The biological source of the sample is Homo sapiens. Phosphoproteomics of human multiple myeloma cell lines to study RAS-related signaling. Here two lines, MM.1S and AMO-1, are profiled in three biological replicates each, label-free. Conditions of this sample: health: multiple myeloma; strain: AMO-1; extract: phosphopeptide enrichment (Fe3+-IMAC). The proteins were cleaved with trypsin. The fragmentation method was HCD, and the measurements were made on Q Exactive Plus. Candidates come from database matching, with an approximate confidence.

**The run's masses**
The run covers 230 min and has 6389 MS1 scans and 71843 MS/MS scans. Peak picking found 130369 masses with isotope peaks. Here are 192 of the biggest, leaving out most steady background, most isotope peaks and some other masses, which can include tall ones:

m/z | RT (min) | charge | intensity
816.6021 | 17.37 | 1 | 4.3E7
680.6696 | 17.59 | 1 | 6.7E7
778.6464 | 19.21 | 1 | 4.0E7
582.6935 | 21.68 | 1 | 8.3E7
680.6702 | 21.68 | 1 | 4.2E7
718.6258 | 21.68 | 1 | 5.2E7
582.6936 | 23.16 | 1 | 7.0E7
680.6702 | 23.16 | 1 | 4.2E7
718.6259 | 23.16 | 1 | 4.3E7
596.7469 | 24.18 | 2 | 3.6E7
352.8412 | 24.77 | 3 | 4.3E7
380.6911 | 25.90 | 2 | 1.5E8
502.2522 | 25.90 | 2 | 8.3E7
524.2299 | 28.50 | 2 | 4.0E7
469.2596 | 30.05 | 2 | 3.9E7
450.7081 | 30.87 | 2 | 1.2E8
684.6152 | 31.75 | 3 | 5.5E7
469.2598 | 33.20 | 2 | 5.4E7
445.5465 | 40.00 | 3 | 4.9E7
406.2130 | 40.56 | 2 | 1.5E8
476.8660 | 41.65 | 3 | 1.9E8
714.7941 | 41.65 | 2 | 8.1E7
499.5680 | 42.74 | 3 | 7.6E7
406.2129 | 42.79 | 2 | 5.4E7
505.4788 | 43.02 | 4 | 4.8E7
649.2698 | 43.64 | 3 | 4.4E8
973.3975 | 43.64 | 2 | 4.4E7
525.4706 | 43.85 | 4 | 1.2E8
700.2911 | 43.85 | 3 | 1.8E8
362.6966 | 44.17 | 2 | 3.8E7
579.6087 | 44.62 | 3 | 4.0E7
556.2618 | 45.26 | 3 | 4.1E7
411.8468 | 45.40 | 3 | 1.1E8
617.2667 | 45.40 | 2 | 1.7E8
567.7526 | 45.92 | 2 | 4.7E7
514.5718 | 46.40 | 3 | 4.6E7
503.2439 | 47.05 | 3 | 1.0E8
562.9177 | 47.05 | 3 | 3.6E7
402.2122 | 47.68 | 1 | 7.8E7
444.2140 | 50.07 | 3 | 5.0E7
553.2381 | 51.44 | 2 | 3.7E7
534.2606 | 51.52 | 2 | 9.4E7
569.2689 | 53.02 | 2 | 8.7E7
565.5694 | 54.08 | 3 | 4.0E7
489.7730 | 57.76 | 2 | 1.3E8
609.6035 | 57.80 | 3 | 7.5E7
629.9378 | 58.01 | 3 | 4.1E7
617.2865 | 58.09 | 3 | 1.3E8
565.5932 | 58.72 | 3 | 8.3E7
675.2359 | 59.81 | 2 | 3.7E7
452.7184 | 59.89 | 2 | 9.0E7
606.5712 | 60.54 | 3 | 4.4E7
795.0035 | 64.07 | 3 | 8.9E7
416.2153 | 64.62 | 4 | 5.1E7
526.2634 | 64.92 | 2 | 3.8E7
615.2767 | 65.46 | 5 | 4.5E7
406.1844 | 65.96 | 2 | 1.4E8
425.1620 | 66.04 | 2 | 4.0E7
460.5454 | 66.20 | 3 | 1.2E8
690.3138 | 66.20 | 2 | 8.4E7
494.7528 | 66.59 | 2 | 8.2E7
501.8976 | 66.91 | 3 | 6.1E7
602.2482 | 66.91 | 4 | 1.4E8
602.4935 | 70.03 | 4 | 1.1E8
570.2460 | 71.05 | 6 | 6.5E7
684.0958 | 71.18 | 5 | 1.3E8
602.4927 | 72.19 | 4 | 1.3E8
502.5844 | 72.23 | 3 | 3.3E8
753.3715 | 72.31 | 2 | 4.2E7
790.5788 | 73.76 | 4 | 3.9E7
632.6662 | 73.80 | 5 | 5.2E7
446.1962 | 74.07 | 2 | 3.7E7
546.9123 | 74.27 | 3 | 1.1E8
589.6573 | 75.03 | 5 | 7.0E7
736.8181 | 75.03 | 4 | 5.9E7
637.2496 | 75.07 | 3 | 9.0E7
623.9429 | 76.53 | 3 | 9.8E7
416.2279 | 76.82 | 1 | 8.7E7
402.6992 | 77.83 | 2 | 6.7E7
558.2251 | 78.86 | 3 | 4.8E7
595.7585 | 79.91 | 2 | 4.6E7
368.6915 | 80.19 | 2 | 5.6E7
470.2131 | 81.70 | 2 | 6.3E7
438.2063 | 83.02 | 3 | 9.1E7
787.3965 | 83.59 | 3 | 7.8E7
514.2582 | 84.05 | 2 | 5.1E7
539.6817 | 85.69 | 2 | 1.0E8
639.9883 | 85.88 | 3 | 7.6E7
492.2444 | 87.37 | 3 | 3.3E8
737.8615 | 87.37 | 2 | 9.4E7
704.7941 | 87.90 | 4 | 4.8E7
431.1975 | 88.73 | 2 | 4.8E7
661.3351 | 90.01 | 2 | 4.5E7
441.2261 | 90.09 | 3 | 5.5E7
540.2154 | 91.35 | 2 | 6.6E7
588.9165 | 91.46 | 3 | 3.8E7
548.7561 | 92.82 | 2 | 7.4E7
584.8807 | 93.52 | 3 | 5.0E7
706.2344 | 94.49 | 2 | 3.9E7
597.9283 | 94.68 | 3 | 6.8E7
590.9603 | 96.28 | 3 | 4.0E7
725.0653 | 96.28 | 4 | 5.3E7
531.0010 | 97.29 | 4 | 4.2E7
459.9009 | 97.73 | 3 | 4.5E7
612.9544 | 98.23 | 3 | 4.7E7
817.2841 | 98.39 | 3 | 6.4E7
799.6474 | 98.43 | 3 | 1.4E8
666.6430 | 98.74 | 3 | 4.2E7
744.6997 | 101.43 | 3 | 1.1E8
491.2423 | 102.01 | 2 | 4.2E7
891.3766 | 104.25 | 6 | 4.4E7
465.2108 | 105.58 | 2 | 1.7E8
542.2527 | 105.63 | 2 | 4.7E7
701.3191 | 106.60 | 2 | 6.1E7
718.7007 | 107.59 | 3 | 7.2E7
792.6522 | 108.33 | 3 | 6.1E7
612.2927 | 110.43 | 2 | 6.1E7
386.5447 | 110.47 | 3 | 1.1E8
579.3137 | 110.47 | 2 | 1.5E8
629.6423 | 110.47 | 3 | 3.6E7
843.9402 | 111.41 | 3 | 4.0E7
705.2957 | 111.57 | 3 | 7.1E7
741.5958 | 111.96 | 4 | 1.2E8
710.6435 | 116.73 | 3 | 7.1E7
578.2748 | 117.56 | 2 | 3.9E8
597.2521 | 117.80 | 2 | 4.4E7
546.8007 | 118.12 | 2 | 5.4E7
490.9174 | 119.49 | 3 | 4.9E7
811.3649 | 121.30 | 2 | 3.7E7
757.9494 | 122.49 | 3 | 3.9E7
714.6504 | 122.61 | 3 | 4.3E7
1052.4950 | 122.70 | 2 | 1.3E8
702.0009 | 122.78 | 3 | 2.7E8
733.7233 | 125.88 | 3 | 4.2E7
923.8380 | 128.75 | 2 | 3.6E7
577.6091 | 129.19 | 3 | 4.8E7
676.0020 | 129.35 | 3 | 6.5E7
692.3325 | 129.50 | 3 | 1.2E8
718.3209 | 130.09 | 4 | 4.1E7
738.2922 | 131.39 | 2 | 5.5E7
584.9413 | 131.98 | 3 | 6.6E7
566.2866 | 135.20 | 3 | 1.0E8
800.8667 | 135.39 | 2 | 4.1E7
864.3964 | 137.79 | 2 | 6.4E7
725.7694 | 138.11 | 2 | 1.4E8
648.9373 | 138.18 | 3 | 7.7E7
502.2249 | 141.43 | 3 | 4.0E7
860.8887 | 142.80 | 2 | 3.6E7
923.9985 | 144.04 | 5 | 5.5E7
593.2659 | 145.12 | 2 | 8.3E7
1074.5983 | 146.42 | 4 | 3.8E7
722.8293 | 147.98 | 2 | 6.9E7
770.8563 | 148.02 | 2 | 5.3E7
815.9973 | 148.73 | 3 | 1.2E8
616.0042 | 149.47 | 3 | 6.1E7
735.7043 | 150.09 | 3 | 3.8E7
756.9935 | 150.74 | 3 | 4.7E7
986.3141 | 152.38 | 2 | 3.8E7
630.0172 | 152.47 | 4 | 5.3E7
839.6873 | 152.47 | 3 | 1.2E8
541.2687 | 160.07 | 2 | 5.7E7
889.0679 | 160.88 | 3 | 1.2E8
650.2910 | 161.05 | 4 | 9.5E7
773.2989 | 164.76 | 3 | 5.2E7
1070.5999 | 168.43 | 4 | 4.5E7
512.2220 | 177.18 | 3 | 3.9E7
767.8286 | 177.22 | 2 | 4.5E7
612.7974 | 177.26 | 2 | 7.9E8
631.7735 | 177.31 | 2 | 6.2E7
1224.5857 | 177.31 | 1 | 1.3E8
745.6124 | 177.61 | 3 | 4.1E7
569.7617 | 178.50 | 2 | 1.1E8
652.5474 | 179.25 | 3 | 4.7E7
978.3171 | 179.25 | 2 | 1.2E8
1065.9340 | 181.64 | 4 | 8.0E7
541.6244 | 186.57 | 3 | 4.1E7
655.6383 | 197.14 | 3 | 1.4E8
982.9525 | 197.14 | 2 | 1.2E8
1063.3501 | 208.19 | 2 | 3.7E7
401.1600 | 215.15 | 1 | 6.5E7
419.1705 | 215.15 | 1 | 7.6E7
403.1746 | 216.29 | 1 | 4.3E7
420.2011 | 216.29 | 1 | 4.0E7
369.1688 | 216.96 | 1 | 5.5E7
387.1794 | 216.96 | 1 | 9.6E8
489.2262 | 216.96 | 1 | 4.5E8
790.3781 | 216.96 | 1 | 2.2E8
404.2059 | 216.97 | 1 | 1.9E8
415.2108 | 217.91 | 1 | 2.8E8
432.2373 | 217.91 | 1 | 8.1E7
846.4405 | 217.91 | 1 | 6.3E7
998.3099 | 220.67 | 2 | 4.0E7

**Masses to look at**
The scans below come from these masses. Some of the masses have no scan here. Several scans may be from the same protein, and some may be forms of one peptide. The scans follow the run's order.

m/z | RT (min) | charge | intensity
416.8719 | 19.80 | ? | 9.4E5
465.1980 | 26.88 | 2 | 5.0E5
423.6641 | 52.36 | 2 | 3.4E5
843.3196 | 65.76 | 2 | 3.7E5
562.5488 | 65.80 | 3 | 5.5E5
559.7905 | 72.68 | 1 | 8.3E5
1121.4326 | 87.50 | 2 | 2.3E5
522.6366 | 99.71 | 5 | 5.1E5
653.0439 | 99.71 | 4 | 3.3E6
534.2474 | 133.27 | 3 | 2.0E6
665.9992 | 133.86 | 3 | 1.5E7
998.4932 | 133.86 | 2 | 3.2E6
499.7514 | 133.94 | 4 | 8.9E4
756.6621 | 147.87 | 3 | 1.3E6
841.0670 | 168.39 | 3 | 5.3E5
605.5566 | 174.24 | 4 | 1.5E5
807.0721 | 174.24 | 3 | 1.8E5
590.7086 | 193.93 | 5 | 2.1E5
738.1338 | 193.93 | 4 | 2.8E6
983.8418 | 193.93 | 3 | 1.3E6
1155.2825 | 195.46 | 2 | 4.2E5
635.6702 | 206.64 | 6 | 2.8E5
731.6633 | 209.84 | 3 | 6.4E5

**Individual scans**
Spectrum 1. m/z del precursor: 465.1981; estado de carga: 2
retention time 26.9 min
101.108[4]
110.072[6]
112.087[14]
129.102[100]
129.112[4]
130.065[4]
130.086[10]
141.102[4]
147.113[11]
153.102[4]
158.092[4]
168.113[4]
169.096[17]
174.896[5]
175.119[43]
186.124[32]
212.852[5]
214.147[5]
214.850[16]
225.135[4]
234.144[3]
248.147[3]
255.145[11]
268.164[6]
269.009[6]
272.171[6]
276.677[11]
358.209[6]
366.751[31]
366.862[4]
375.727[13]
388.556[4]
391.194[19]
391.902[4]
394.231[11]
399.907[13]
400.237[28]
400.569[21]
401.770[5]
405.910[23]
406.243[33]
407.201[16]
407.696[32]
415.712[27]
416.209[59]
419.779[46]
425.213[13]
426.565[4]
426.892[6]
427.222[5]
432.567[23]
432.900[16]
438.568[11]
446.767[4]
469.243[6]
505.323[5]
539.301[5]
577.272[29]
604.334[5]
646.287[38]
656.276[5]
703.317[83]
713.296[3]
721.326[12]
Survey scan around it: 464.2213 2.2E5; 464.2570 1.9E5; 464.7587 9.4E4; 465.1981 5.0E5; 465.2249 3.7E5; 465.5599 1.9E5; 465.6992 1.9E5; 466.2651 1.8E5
Best hit: KGS[Phospho]WSER (confidence 0.99)
Source protein: Dedicator of cytokinesis protein 7 (DOCK7, Q96N67)
Assignments: 101.108: a1, 112.087: imm R-17, 129.112: imm R, 158.092: y1-17, 168.113: b2-18, 169.096: b2-17, 175.119: y1, 186.124: b2, 255.145: b3-98, 391.194: y3, 416.209: prec-98^2+, 577.272: y4, 646.287: y5-98, 703.317: y6-98

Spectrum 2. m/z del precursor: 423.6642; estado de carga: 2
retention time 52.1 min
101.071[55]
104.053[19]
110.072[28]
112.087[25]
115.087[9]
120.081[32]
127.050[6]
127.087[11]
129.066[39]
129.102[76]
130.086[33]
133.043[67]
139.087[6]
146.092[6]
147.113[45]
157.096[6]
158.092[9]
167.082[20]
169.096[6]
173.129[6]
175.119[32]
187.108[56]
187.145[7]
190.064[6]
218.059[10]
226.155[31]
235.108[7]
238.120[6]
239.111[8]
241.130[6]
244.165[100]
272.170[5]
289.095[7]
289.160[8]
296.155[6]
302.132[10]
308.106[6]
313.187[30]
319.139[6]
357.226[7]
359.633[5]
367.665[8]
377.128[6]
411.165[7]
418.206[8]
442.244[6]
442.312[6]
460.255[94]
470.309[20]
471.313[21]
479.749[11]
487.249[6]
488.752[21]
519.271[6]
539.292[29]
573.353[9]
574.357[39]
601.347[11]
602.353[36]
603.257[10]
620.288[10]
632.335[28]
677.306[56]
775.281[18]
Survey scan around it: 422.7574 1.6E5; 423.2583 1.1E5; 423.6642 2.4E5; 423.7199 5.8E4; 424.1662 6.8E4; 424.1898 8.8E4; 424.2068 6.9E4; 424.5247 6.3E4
Best hit: AGC[Carbamidomethyl]FS[Phospho]PK (confidence 0.99)
Source protein: Rho GTPase-activating protein 11A (ARHGAP11A, Q6P4F7)
Assignments: 101.071: a2, 120.081: imm F, 129.066: b2, 129.102: y1-18, 130.086: y1-17, 133.043: imm C(cam), 147.113: y1, 226.155: y2-18, 244.165: y2, 289.095: b3, 313.187: y3-98, 359.633: y5^2+, 411.165: y3, 460.255: y4-98, 620.288: y5-98, 677.306: y6-98, 775.281: y6

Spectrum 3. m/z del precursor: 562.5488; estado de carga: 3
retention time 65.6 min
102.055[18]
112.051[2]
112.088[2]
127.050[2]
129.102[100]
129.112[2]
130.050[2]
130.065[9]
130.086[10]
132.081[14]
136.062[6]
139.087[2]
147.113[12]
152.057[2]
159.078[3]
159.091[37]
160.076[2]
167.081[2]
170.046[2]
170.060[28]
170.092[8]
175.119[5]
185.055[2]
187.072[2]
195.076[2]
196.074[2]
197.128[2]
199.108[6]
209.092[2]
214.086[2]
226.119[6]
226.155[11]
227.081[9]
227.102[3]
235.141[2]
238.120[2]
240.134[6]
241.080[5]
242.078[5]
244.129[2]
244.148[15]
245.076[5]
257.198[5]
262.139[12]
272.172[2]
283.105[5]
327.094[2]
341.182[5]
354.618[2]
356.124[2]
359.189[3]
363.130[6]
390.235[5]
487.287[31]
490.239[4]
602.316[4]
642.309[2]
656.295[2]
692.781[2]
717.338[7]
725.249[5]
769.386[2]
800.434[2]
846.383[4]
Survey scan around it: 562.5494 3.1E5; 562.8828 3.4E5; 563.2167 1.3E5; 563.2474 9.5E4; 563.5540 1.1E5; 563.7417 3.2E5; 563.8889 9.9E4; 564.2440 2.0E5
Best hit: WGEAS[Phospho]NDEDDPKDK (confidence 0.99)
Source protein: snRNA-activating protein complex subunit 4 (SNAPC4, Q5SXM2)
Assignments: 102.055: imm E, 129.102: y1-18, 130.086: y1-17, 147.113: y1, 159.091: imm W, 235.141: y4-18^2+, 244.129: y2-18, 244.148: y4^2+, 262.139: y2, 341.182: int DPK, 390.235: y3, 487.287: y4, 602.316: y5, 717.338: y6, 846.383: y7

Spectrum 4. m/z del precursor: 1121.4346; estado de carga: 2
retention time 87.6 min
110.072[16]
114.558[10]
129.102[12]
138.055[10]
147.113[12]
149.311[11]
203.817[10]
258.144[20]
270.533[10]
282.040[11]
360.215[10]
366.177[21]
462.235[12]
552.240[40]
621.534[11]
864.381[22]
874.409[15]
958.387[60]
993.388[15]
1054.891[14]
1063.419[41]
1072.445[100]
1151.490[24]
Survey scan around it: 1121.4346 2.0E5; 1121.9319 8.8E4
Best hit: unassigned

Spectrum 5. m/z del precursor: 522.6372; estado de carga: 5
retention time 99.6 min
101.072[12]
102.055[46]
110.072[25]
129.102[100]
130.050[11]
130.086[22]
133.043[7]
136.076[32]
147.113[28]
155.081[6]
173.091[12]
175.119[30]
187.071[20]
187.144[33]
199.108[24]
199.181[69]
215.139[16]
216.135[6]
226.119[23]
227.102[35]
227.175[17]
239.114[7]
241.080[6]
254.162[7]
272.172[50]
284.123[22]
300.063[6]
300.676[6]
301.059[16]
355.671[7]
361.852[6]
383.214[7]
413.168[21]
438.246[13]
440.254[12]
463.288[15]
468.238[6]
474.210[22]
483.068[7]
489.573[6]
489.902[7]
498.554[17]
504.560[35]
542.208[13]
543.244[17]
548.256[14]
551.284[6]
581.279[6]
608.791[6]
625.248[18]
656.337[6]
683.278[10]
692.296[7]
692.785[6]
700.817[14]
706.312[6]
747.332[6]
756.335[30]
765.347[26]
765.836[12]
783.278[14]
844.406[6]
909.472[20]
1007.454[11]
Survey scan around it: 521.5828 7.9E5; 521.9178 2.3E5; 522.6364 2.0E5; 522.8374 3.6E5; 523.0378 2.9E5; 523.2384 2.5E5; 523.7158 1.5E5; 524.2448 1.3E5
Best hit: LLPEGEETLES[Phospho]DDEKDEHTSKK (confidence 0.90)
Source protein: UPF0690 protein C1orf52 (C1orf52, Q8N6N3)
Assignments: 102.055: imm E, 110.072: imm H, 129.102: y1-18, 130.086: y1-17, 147.113: y1, 199.181: a2, 227.175: b2, 284.123: int PEG, 300.676: y5^2+, 413.168: int PEGE, 463.288: y4, 542.208: int PEGEE, 551.284: y9^2+, 608.791: y10^2+, 700.817: y12-98^2+, 765.347: y13-98^2+, 844.406: y7

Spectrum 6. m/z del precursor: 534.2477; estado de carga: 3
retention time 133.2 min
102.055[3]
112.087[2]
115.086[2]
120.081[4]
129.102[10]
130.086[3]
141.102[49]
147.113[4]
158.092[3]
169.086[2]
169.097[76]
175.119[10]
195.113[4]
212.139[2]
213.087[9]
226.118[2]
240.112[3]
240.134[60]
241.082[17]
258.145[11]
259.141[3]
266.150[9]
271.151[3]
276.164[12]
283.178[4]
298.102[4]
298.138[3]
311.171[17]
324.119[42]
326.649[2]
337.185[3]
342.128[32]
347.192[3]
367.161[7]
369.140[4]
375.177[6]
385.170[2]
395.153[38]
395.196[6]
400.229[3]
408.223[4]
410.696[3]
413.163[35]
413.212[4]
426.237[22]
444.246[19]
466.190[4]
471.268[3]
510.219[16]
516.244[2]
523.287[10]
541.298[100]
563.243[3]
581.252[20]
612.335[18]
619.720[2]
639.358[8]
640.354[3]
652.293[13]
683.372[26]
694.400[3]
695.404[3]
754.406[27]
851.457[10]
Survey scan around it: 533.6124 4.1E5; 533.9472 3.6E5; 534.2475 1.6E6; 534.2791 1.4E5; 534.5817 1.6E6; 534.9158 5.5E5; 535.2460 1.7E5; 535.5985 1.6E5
Best hit: [Acetyl]-S[Phospho]ETAPAAPAAAPPAEK (confidence 0.60); [Acetyl]-SET[Phospho]APAAPAAAPPAEK (confidence 0.40)
Source protein: Histone H1.2 (H1-2, P16403)
Assignments for the first candidate: 102.055: imm E, 129.102: y1-18, 130.086: y1-17, 141.102: int AP-28, 147.113: y1, 169.097: int AP, 195.113: int PP, 240.134: int APA, 241.082: b2-98, 258.145: y2-18, 266.150: int APP, 271.151: y5^2+, 298.138: int PAE, 311.171: int APAA, 337.185: int PAAP, 342.128: b3-98, 347.192: y3, 408.223: int PAAPA, 413.163: b4-98, 426.237: y9^2+, 444.246: y4, 510.219: b5-98, 523.287: y5-18, 541.298: y5, 581.252: b6-98, 612.335: y6, 652.293: b7-98, 683.372: y7, 754.406: y8, 851.457: y9

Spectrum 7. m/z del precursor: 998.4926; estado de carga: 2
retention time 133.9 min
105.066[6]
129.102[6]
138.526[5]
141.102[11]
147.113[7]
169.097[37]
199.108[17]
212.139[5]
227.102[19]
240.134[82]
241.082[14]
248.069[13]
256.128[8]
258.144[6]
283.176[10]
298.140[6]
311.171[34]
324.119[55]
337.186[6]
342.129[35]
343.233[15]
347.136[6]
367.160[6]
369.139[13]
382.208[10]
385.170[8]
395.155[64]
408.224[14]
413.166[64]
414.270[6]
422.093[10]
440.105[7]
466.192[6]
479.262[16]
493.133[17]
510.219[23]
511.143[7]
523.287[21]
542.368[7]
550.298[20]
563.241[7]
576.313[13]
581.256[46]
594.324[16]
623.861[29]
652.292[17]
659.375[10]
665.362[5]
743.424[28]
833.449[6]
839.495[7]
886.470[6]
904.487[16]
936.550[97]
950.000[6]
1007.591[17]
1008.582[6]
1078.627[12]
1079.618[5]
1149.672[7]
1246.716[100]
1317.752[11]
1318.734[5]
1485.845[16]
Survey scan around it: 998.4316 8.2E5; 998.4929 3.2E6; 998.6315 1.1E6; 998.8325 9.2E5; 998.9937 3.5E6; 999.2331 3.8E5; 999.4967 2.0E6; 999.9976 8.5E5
Best hit: [Acetyl]-S[Phospho]ETAPAAPAAAPPAEKAPVK (confidence 0.95)
Source protein: Histone H1.2 (H1-2, P16403)
Assignments: 129.102: y1-18, 141.102: int AP-28, 147.113: y1, 169.097: int AP, 240.134: int APA, 241.082: b2-98, 258.144: int EK, 298.140: int PAE, 311.171: int APAA, 337.186: int PAAP, 342.129: b3-98, 343.233: y3, 408.224: int PAAPA, 413.166: b4-98, 414.270: y4, 422.093: b3-18, 440.105: b3, 479.262: int PAAPAA, 493.133: b4-18, 510.219: b5-98, 511.143: b4, 523.287: int PPAEK, 542.368: y5, 581.256: b6-98, 594.324: int PPAEKA, 623.861: y13^2+, 652.292: b7-98, 659.375: y14^2+, 743.424: y16^2+, 839.495: y8, 936.550: y9, 1007.591: y10, 1078.627: y11, 1149.672: y12, 1246.716: y13, 1317.752: y14, 1485.845: y16

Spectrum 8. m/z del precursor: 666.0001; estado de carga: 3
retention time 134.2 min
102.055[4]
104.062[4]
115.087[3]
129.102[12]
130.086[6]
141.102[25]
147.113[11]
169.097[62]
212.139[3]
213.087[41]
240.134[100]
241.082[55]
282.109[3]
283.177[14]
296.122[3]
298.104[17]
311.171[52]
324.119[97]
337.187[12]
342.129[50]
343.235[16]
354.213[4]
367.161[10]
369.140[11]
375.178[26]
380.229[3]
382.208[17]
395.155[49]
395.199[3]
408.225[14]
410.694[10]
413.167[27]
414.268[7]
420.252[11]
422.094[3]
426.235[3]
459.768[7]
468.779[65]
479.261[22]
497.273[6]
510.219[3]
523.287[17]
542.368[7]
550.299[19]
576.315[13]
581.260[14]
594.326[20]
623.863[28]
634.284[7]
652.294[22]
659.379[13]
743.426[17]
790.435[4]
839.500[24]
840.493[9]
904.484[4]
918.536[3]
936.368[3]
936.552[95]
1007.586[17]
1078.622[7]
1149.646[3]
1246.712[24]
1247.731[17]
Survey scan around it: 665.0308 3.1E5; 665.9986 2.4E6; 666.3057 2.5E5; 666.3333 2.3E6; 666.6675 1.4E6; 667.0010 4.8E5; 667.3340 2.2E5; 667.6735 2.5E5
Same neutral mass as scan 7, in a different charge state and at about the same time. The peaks in common include scan 7's y9, y10, y11, y12, y13, y13^2+, y14^2+ and y16^2+.
Best hit: [Acetyl]-S[Phospho]ETAPAAPAAAPPAEKAPVK (confidence 0.95); [Acetyl]-SET[Phospho]APAAPAAAPPAEKAPVK (confidence 0.05)
Source protein: Histone H1.2 (H1-2, P16403)
Assignments for the first candidate: 102.055: imm E, 129.102: y1-18, 130.086: y1-17, 141.102: int AP-28, 147.113: y1, 169.097: int AP, 240.134: int APA, 241.082: b2-98, 311.171: int APAA, 337.187: int PAAP, 342.129: b3-98, 343.235: y3, 408.225: int PAAPA, 413.167: b4-98, 414.268: y4, 420.252: y8^2+, 422.094: b3-18, 426.235: int PAEK, 459.768: y9-18^2+, 468.779: y9^2+, 479.261: int PAAPAA, 497.273: int PAEKA, 510.219: b5-98, 523.287: int PPAEK, 542.368: y5, 581.260: b6-98, 594.326: int PPAEKA, 623.863: y13^2+, 652.294: b7-98, 659.379: y14^2+, 743.426: y16^2+, 839.500: y8, 918.536: y9-18, 936.552: y9, 1007.586: y10, 1078.622: y11, 1149.646: y12, 1246.712: y13

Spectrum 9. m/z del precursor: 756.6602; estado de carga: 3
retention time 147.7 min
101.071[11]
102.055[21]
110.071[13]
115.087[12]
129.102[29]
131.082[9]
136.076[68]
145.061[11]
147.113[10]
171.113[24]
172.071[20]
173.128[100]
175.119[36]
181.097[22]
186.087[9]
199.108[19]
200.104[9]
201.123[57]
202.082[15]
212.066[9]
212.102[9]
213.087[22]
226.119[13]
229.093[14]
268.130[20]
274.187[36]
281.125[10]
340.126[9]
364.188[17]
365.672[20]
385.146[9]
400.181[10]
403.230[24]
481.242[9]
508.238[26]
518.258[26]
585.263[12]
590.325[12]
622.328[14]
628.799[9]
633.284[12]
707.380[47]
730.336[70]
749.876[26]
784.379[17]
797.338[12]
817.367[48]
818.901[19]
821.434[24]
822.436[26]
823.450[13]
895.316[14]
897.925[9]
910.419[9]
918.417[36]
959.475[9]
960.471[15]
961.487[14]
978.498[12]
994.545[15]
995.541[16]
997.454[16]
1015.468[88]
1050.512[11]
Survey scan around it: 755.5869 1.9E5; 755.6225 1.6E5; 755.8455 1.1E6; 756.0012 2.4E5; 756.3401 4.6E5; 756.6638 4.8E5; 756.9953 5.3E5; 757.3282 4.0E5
Best hit: SLSNS[Phospho]NPDISGTPTSPDDEVR (confidence 0.60); SLS[Phospho]NSNPDISGTPTSPDDEVR (confidence 0.25); SLSNSNPDISGT[Phospho]PTSPDDEVR (confidence 0.05)
Source protein: Dedicator of cytokinesis protein 7 (DOCK7, Q96N67)
Assignments for the first candidate: 102.055: imm E, 145.061: int SG, 171.113: int TP-28, 173.128: a2, 175.119: y1, 181.097: int TP-18, 199.108: int TP, 201.123: b2, 202.082: int SN, 212.102: int NP, 213.087: int PD, 274.187: y2, 365.672: y6^2+, 400.181: y7-18^2+, 403.230: y3, 508.238: y9^2+, 518.258: y4, 585.263: b6-98, 633.284: y5, 730.336: y6, 797.338: b8-98, 817.367: y7, 895.316: b8, 910.419: b9-98, 918.417: y8, 997.454: b10-98, 1015.468: y9

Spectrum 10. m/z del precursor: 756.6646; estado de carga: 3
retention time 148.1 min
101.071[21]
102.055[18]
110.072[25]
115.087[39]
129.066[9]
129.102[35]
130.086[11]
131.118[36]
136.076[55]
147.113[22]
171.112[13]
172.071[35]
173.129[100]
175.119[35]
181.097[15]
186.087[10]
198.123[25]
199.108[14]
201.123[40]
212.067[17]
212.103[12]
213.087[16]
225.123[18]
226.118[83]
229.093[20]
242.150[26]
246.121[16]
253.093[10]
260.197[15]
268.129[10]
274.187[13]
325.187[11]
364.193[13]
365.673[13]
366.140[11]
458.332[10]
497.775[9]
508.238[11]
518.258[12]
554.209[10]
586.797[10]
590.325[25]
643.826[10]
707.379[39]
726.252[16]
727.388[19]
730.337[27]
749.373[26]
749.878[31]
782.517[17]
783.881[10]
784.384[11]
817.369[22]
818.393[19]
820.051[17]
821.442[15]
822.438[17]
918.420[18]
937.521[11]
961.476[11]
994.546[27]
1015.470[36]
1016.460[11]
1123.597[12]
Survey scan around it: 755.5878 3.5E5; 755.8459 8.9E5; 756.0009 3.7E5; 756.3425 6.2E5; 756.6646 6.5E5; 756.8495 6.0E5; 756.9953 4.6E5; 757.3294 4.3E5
Best hit: SLSNSNPDISGT[Phospho]PTSPDDEVR (confidence 0.25); SLSNS[Phospho]NPDISGTPTSPDDEVR (confidence 0.25); SLSNSNPDIS[Phospho]GTPTSPDDEVR (confidence 0.25); SLS[Phospho]NSNPDISGTPTSPDDEVR (confidence 0.10)
Source protein: Dedicator of cytokinesis protein 7 (DOCK7, Q96N67)
Assignments for the first candidate: 102.055: imm E, 173.129: a2, 175.119: y1, 201.123: b2, 274.187: y2, 365.673: y6^2+, 508.238: y9^2+, 518.258: y4, 730.337: y6, 817.369: y7, 918.420: y8, 1015.470: b10

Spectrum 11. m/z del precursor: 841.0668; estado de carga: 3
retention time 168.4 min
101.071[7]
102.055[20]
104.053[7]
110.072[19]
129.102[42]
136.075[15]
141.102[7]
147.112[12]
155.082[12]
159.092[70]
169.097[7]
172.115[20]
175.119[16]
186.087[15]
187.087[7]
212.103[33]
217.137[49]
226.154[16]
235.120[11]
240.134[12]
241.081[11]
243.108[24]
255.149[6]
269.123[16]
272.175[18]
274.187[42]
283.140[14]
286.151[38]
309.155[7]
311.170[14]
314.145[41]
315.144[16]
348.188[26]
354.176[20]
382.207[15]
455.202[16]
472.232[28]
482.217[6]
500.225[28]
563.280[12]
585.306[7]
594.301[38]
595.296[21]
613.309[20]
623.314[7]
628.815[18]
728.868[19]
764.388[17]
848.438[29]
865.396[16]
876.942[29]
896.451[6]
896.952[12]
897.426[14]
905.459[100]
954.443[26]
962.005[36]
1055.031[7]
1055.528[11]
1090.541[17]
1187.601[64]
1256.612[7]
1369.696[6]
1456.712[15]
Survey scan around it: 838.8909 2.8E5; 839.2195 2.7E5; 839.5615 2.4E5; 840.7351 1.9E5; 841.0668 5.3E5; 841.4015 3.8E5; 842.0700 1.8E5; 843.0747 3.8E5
Best hit: GGAGAWLGGPAASLS[Phospho]PPKGSSASQGGSK selected as M+1 (confidence 0.98)
Source protein: snRNA-activating protein complex subunit 4 (SNAPC4, Q5SXM2)
Assignments: 101.071: imm Q, 129.102: y1-18, 141.102: int PA-28, 147.112: y1, 155.082: int GP, 159.092: imm W, 169.097: int PA, 186.087: b3, 212.103: int GGP, 226.154: int PK, 240.134: int PAA, 243.108: b4, 283.140: int GGPA, 286.151: a5, 314.145: b5, 315.144: int GAW, 348.188: y4, 472.232: a6, 482.217: b6-18, 500.225: b6, 563.280: y6, 594.301: y13^2+, 595.296: b7-18, 613.309: b7, 628.815: y14-98^2+, 728.868: y16-98^2+, 764.388: y17-98^2+, 848.438: y19-98^2+, 865.396: y10, 876.942: y20-98^2+, 897.426: y19^2+, 905.459: y21-98^2+, 954.443: y21^2+, 962.005: y22-98^2+, 1055.031: y23-98^2+, 1055.528: y23-98^2+ isotope, 1090.541: y12, 1187.601: y13, 1256.612: y14-98, 1369.696: y15-98

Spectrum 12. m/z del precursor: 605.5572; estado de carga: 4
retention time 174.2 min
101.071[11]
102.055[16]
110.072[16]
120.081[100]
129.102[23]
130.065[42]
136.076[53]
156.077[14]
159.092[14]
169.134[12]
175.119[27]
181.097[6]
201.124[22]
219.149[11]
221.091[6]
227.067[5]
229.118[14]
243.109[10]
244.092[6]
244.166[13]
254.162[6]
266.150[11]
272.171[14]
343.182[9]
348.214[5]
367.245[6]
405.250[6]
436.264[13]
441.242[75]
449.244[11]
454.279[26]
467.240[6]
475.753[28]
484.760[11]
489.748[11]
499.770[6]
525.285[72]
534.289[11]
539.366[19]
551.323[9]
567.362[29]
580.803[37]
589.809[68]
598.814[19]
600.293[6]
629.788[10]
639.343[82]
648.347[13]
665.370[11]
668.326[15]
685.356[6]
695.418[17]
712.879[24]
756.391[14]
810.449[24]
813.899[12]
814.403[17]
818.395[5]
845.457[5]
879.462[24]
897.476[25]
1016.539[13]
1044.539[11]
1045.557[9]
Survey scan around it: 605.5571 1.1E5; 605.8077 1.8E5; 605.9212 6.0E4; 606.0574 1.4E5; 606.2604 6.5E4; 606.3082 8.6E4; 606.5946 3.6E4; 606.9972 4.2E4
Best hit: RPLSIQDSFVEVS[Phospho]PVC[Carbamidomethyl]PRPR (confidence 0.99)
Source protein: Semaphorin-4B (SEMA4B, Q9NPR2)
Assignments: 101.071: imm Q, 102.055: imm E, 120.081: imm F, 175.119: y1, 201.124: int LS, 229.118: int VE, 244.092: int QD, 254.162: b2, 272.171: y2, 343.182: y5^2+, 348.214: b6^2+, 367.245: b3, 436.264: b4-18, 441.242: y7^2+, 449.244: b8^2+, 454.279: b4, 475.753: y8-98^2+, 525.285: y9-98^2+, 539.366: a5, 567.362: b5, 589.809: y10-98^2+, 629.788: y10-18^2+, 639.343: y11-98^2+, 668.326: y5-17, 685.356: y5, 695.418: b6, 712.879: y12-98^2+, 756.391: y13-98^2+, 810.449: b7, 813.899: y14-98^2+, 814.403: y14-98^2+ isotope, 818.395: b14^2+, 879.462: b8-18, 897.476: b8, 1044.539: b9

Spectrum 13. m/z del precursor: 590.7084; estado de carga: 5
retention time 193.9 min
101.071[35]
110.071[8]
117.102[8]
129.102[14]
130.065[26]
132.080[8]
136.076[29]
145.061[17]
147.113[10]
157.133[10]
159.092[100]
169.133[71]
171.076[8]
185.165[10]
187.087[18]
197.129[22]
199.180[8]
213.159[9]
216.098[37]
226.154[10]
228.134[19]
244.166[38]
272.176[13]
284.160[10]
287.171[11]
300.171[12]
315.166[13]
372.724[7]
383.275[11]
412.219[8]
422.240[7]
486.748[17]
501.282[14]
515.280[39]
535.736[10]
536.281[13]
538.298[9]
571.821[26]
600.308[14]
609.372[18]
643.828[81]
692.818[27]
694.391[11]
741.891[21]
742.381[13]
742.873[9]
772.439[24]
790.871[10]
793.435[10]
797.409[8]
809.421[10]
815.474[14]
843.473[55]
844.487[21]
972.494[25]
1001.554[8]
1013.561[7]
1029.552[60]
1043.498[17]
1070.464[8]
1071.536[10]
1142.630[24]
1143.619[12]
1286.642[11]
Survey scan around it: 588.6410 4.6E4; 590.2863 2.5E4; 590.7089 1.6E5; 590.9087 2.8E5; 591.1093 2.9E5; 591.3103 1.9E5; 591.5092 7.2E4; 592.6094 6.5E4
Best hit: LIRPEYAWIVQPVSGAVYDRPGAS[Phospho]PK (confidence 0.99)
Source protein: Nuclear pore complex protein Nup160 (NUP160, Q12769)
Assignments: 101.071: imm Q, 129.102: y1-18, 136.076: imm Y, 145.061: int SG, 147.113: y1, 159.092: imm W, 169.133: int PV-28, 185.165: int IV-28, 197.129: int PV, 199.180: a2, 213.159: int IV, 216.098: int SGA, 226.154: y2-18, 228.134: int VQ, 244.166: y2, 272.176: int WI-28, 284.160: int PVS, 300.171: int WI, 315.166: int VSGA, 383.275: b3, 412.219: int QPVS, 422.240: b7^2+, 486.748: y9-98^2+, 515.280: b8^2+, 535.736: y9^2+, 536.281: y10-98^2+, 538.298: y6-98, 571.821: b9^2+, 600.308: y12-98^2+, 609.372: b5, 643.828: y13-98^2+, 692.818: y13^2+, 741.891: y15-98^2+, 772.439: b6, 790.871: y15^2+, 809.421: y8-98, 815.474: a7, 843.473: b7, 972.494: y9-98, 1001.554: a8, 1029.552: b8, 1070.464: y9, 1142.630: b9, 1286.642: y13-98

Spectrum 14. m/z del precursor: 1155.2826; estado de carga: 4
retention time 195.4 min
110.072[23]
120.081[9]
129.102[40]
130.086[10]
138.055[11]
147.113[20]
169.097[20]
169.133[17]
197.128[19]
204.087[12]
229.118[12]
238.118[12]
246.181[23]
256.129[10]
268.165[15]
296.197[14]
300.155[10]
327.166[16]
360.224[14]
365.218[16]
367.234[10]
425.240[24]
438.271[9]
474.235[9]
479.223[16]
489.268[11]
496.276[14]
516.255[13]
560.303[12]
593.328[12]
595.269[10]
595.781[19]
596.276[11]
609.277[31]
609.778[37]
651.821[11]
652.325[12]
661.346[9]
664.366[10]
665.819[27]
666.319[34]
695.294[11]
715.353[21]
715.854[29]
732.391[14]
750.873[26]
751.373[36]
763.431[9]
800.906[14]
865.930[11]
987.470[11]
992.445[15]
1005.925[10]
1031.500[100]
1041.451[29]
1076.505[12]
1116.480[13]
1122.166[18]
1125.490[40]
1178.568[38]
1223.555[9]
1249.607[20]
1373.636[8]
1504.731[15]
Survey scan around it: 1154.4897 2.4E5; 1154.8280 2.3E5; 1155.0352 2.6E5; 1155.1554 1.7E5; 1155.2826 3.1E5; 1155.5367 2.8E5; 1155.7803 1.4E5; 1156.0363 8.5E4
Best hit: unassigned

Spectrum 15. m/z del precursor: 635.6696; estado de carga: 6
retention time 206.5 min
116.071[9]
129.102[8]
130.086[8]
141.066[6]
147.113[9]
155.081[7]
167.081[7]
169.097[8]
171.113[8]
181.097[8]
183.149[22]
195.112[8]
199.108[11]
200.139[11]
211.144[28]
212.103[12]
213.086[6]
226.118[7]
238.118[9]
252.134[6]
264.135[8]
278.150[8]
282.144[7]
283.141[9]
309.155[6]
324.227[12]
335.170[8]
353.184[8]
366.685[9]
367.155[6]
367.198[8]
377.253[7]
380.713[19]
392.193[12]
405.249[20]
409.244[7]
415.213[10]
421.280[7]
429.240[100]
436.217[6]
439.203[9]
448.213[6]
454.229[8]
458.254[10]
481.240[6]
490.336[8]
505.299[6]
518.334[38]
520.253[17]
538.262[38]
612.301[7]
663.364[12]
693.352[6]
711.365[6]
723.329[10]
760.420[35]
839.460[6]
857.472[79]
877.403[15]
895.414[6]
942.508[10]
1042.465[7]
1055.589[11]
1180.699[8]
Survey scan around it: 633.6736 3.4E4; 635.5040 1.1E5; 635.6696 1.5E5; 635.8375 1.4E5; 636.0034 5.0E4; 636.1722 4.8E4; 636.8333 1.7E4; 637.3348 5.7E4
Best hit: AS[Phospho]PATQPPPLLPPSATGPDATVGGPAPTPLLPPSATASVK selected as M+2 (confidence 0.85); another sequence or form (confidence 0.15)
Source protein: KH domain-containing, RNA-binding, signal transduction-associated protein 1 (KHDRBS1, Q07666)
Assignments: 129.102: y1-18, 130.086: y1-17, 141.066: b2-98, 147.113: y1, 155.081: int GP, 169.097: int PA, 171.113: int PT-28, 181.097: int PT-18, 183.149: int PL-28, 195.112: int PP, 199.108: int PT, 211.144: int PL, 212.103: int GGP, 213.086: int PD, 226.118: int QP, 238.118: b3-98, 264.135: int PPS-18, 282.144: int PPS, 283.141: int GGPA, 309.155: b4-98, 324.227: int PLL, 353.184: int PPSA, 367.198: int PAPT, 380.713: y8^2+, 405.249: int PPPL, 409.244: int PTPL, 421.280: int PPLL, 429.240: y9^2+, 454.229: int PPSAT, 505.299: y5, 518.334: int PPPLL, 538.262: b6-98, 663.364: y7, 760.420: y8, 839.460: y9-18, 857.472: y9, 942.508: b10-98, 1055.589: b11-98, 1180.699: y12

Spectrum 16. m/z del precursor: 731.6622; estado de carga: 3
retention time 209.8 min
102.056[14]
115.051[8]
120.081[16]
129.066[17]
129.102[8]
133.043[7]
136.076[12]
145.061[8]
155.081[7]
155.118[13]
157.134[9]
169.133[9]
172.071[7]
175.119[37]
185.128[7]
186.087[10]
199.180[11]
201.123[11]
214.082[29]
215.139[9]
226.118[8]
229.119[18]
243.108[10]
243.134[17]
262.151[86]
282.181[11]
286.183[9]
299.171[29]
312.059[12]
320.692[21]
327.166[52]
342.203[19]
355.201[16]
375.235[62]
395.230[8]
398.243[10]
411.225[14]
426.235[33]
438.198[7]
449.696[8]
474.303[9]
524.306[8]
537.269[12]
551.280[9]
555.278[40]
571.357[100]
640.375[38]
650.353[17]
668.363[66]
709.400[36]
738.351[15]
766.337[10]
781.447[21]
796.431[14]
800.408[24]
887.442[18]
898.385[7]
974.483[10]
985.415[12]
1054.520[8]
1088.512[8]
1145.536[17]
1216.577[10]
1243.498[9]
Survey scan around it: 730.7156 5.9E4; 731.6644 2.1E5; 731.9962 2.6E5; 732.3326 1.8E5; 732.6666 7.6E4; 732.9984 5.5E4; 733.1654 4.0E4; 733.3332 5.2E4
Best hit: SGS[Phospho]IVELIAGGGSSC[Carbamidomethyl]S[Phospho]PVLSR (confidence 0.80); S[Phospho]GSIVELIAGGGSSC[Carbamidomethyl]S[Phospho]PVLSR (confidence 0.15)
Source protein: Huntingtin (HTT, P42858)
Assignments for the first candidate: 102.056: imm E, 115.051: int GG, 129.066: int AG, 133.043: imm C(cam), 145.061: b2, 157.134: int IA-28, 172.071: int GGG, 175.119: y1, 185.128: int IA, 186.087: int AGG, 201.123: int LS, 214.082: b3-98, 215.139: int EL-28, 229.119: int VE, 243.108: int AGGG, 243.134: int EL, 262.151: y2, 286.183: y5^2+, 299.171: int IAGG, 312.059: b3, 320.692: y6-98^2+, 327.166: b4-98, 342.203: int IVE, 375.235: y3, 426.235: b5-98, 449.696: y7^2+, 474.303: y4, 555.278: b6-98, 571.357: y5, 640.375: y6-98, 668.363: b7-98, 738.351: y6, 766.337: b7, 781.447: b8-98, 800.408: y7-98, 887.442: y8-98, 898.385: y7, 985.415: y8, 1088.512: y11-98, 1145.536: y12-98, 1216.577: y13-98

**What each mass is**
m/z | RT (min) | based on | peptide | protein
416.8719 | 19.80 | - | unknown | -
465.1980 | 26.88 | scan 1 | KGS[Phospho]WSER | DOCK7
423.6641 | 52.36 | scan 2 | AGC[Carbamidomethyl]FS[Phospho]PK | ARHGAP11A
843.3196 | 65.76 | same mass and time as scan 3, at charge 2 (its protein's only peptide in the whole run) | WGEAS[Phospho]NDEDDPKDK | SNAPC4 (rests on one peptide)
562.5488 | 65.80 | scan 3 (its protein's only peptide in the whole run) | WGEAS[Phospho]NDEDDPKDK | SNAPC4 (rests on one peptide)
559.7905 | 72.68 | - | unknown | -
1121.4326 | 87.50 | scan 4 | unknown | -
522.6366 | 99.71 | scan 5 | LLPEGEETLES[Phospho]DDEKDEHTSKK | C1orf52
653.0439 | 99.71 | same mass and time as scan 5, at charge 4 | LLPEGEETLES[Phospho]DDEKDEHTSKK | C1orf52
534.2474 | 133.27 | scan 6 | [Acetyl]-S[Phospho]ETAPAAPAAAPPAEK (site uncertain) | H1-2
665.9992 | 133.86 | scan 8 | [Acetyl]-S[Phospho]ETAPAAPAAAPPAEKAPVK (site uncertain) | H1-2
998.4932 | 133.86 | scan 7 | [Acetyl]-S[Phospho]ETAPAAPAAAPPAEKAPVK | H1-2
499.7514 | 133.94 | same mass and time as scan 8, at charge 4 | [Acetyl]-S[Phospho]ETAPAAPAAAPPAEKAPVK (site uncertain) | H1-2
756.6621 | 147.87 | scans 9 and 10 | SLSNS[Phospho]NPDISGTPTSPDDEVR (site uncertain) | DOCK7
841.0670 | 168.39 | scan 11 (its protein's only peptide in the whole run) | GGAGAWLGGPAASLS[Phospho]PPKGSSASQGGSK selected as M+1 | SNAPC4 (rests on one peptide)
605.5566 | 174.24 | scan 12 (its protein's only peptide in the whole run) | RPLSIQDSFVEVS[Phospho]PVC[Carbamidomethyl]PRPR | SEMA4B (rests on one peptide)
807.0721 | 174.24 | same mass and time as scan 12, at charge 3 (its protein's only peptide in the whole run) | RPLSIQDSFVEVS[Phospho]PVC[Carbamidomethyl]PRPR | SEMA4B (rests on one peptide)
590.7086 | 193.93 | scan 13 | LIRPEYAWIVQPVSGAVYDRPGAS[Phospho]PK | NUP160
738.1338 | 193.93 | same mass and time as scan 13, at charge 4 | LIRPEYAWIVQPVSGAVYDRPGAS[Phospho]PK | NUP160
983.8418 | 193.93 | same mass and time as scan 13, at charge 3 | LIRPEYAWIVQPVSGAVYDRPGAS[Phospho]PK | NUP160
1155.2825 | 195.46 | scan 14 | unknown | -
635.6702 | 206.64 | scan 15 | AS[Phospho]PATQPPPLLPPSATGPDATVGGPAPTPLLPPSATASVK selected as M+2 | KHDRBS1
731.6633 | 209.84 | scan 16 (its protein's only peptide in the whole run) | SGS[Phospho]IVELIAGGGSSC[Carbamidomethyl]S[Phospho]PVLSR (site uncertain) | HTT (rests on one peptide)

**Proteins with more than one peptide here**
- Scans 1, 9 and 10: 2 peptides of Dedicator of cytokinesis protein 7 (DOCK7, Q96N67). These scans cover residues 430-436 and 896-916 of its 2140 residues.
- Scans 3 and 11: 2 peptides of snRNA-activating protein complex subunit 4 (SNAPC4, Q5SXM2). These scans cover residues 64-77 and 585-612 of its 1469 residues.
- Scans 6, 7 and 8: 2 peptides of Histone H1.2 (H1-2, P16403). These scans cover residues 2-21 of its 213 residues.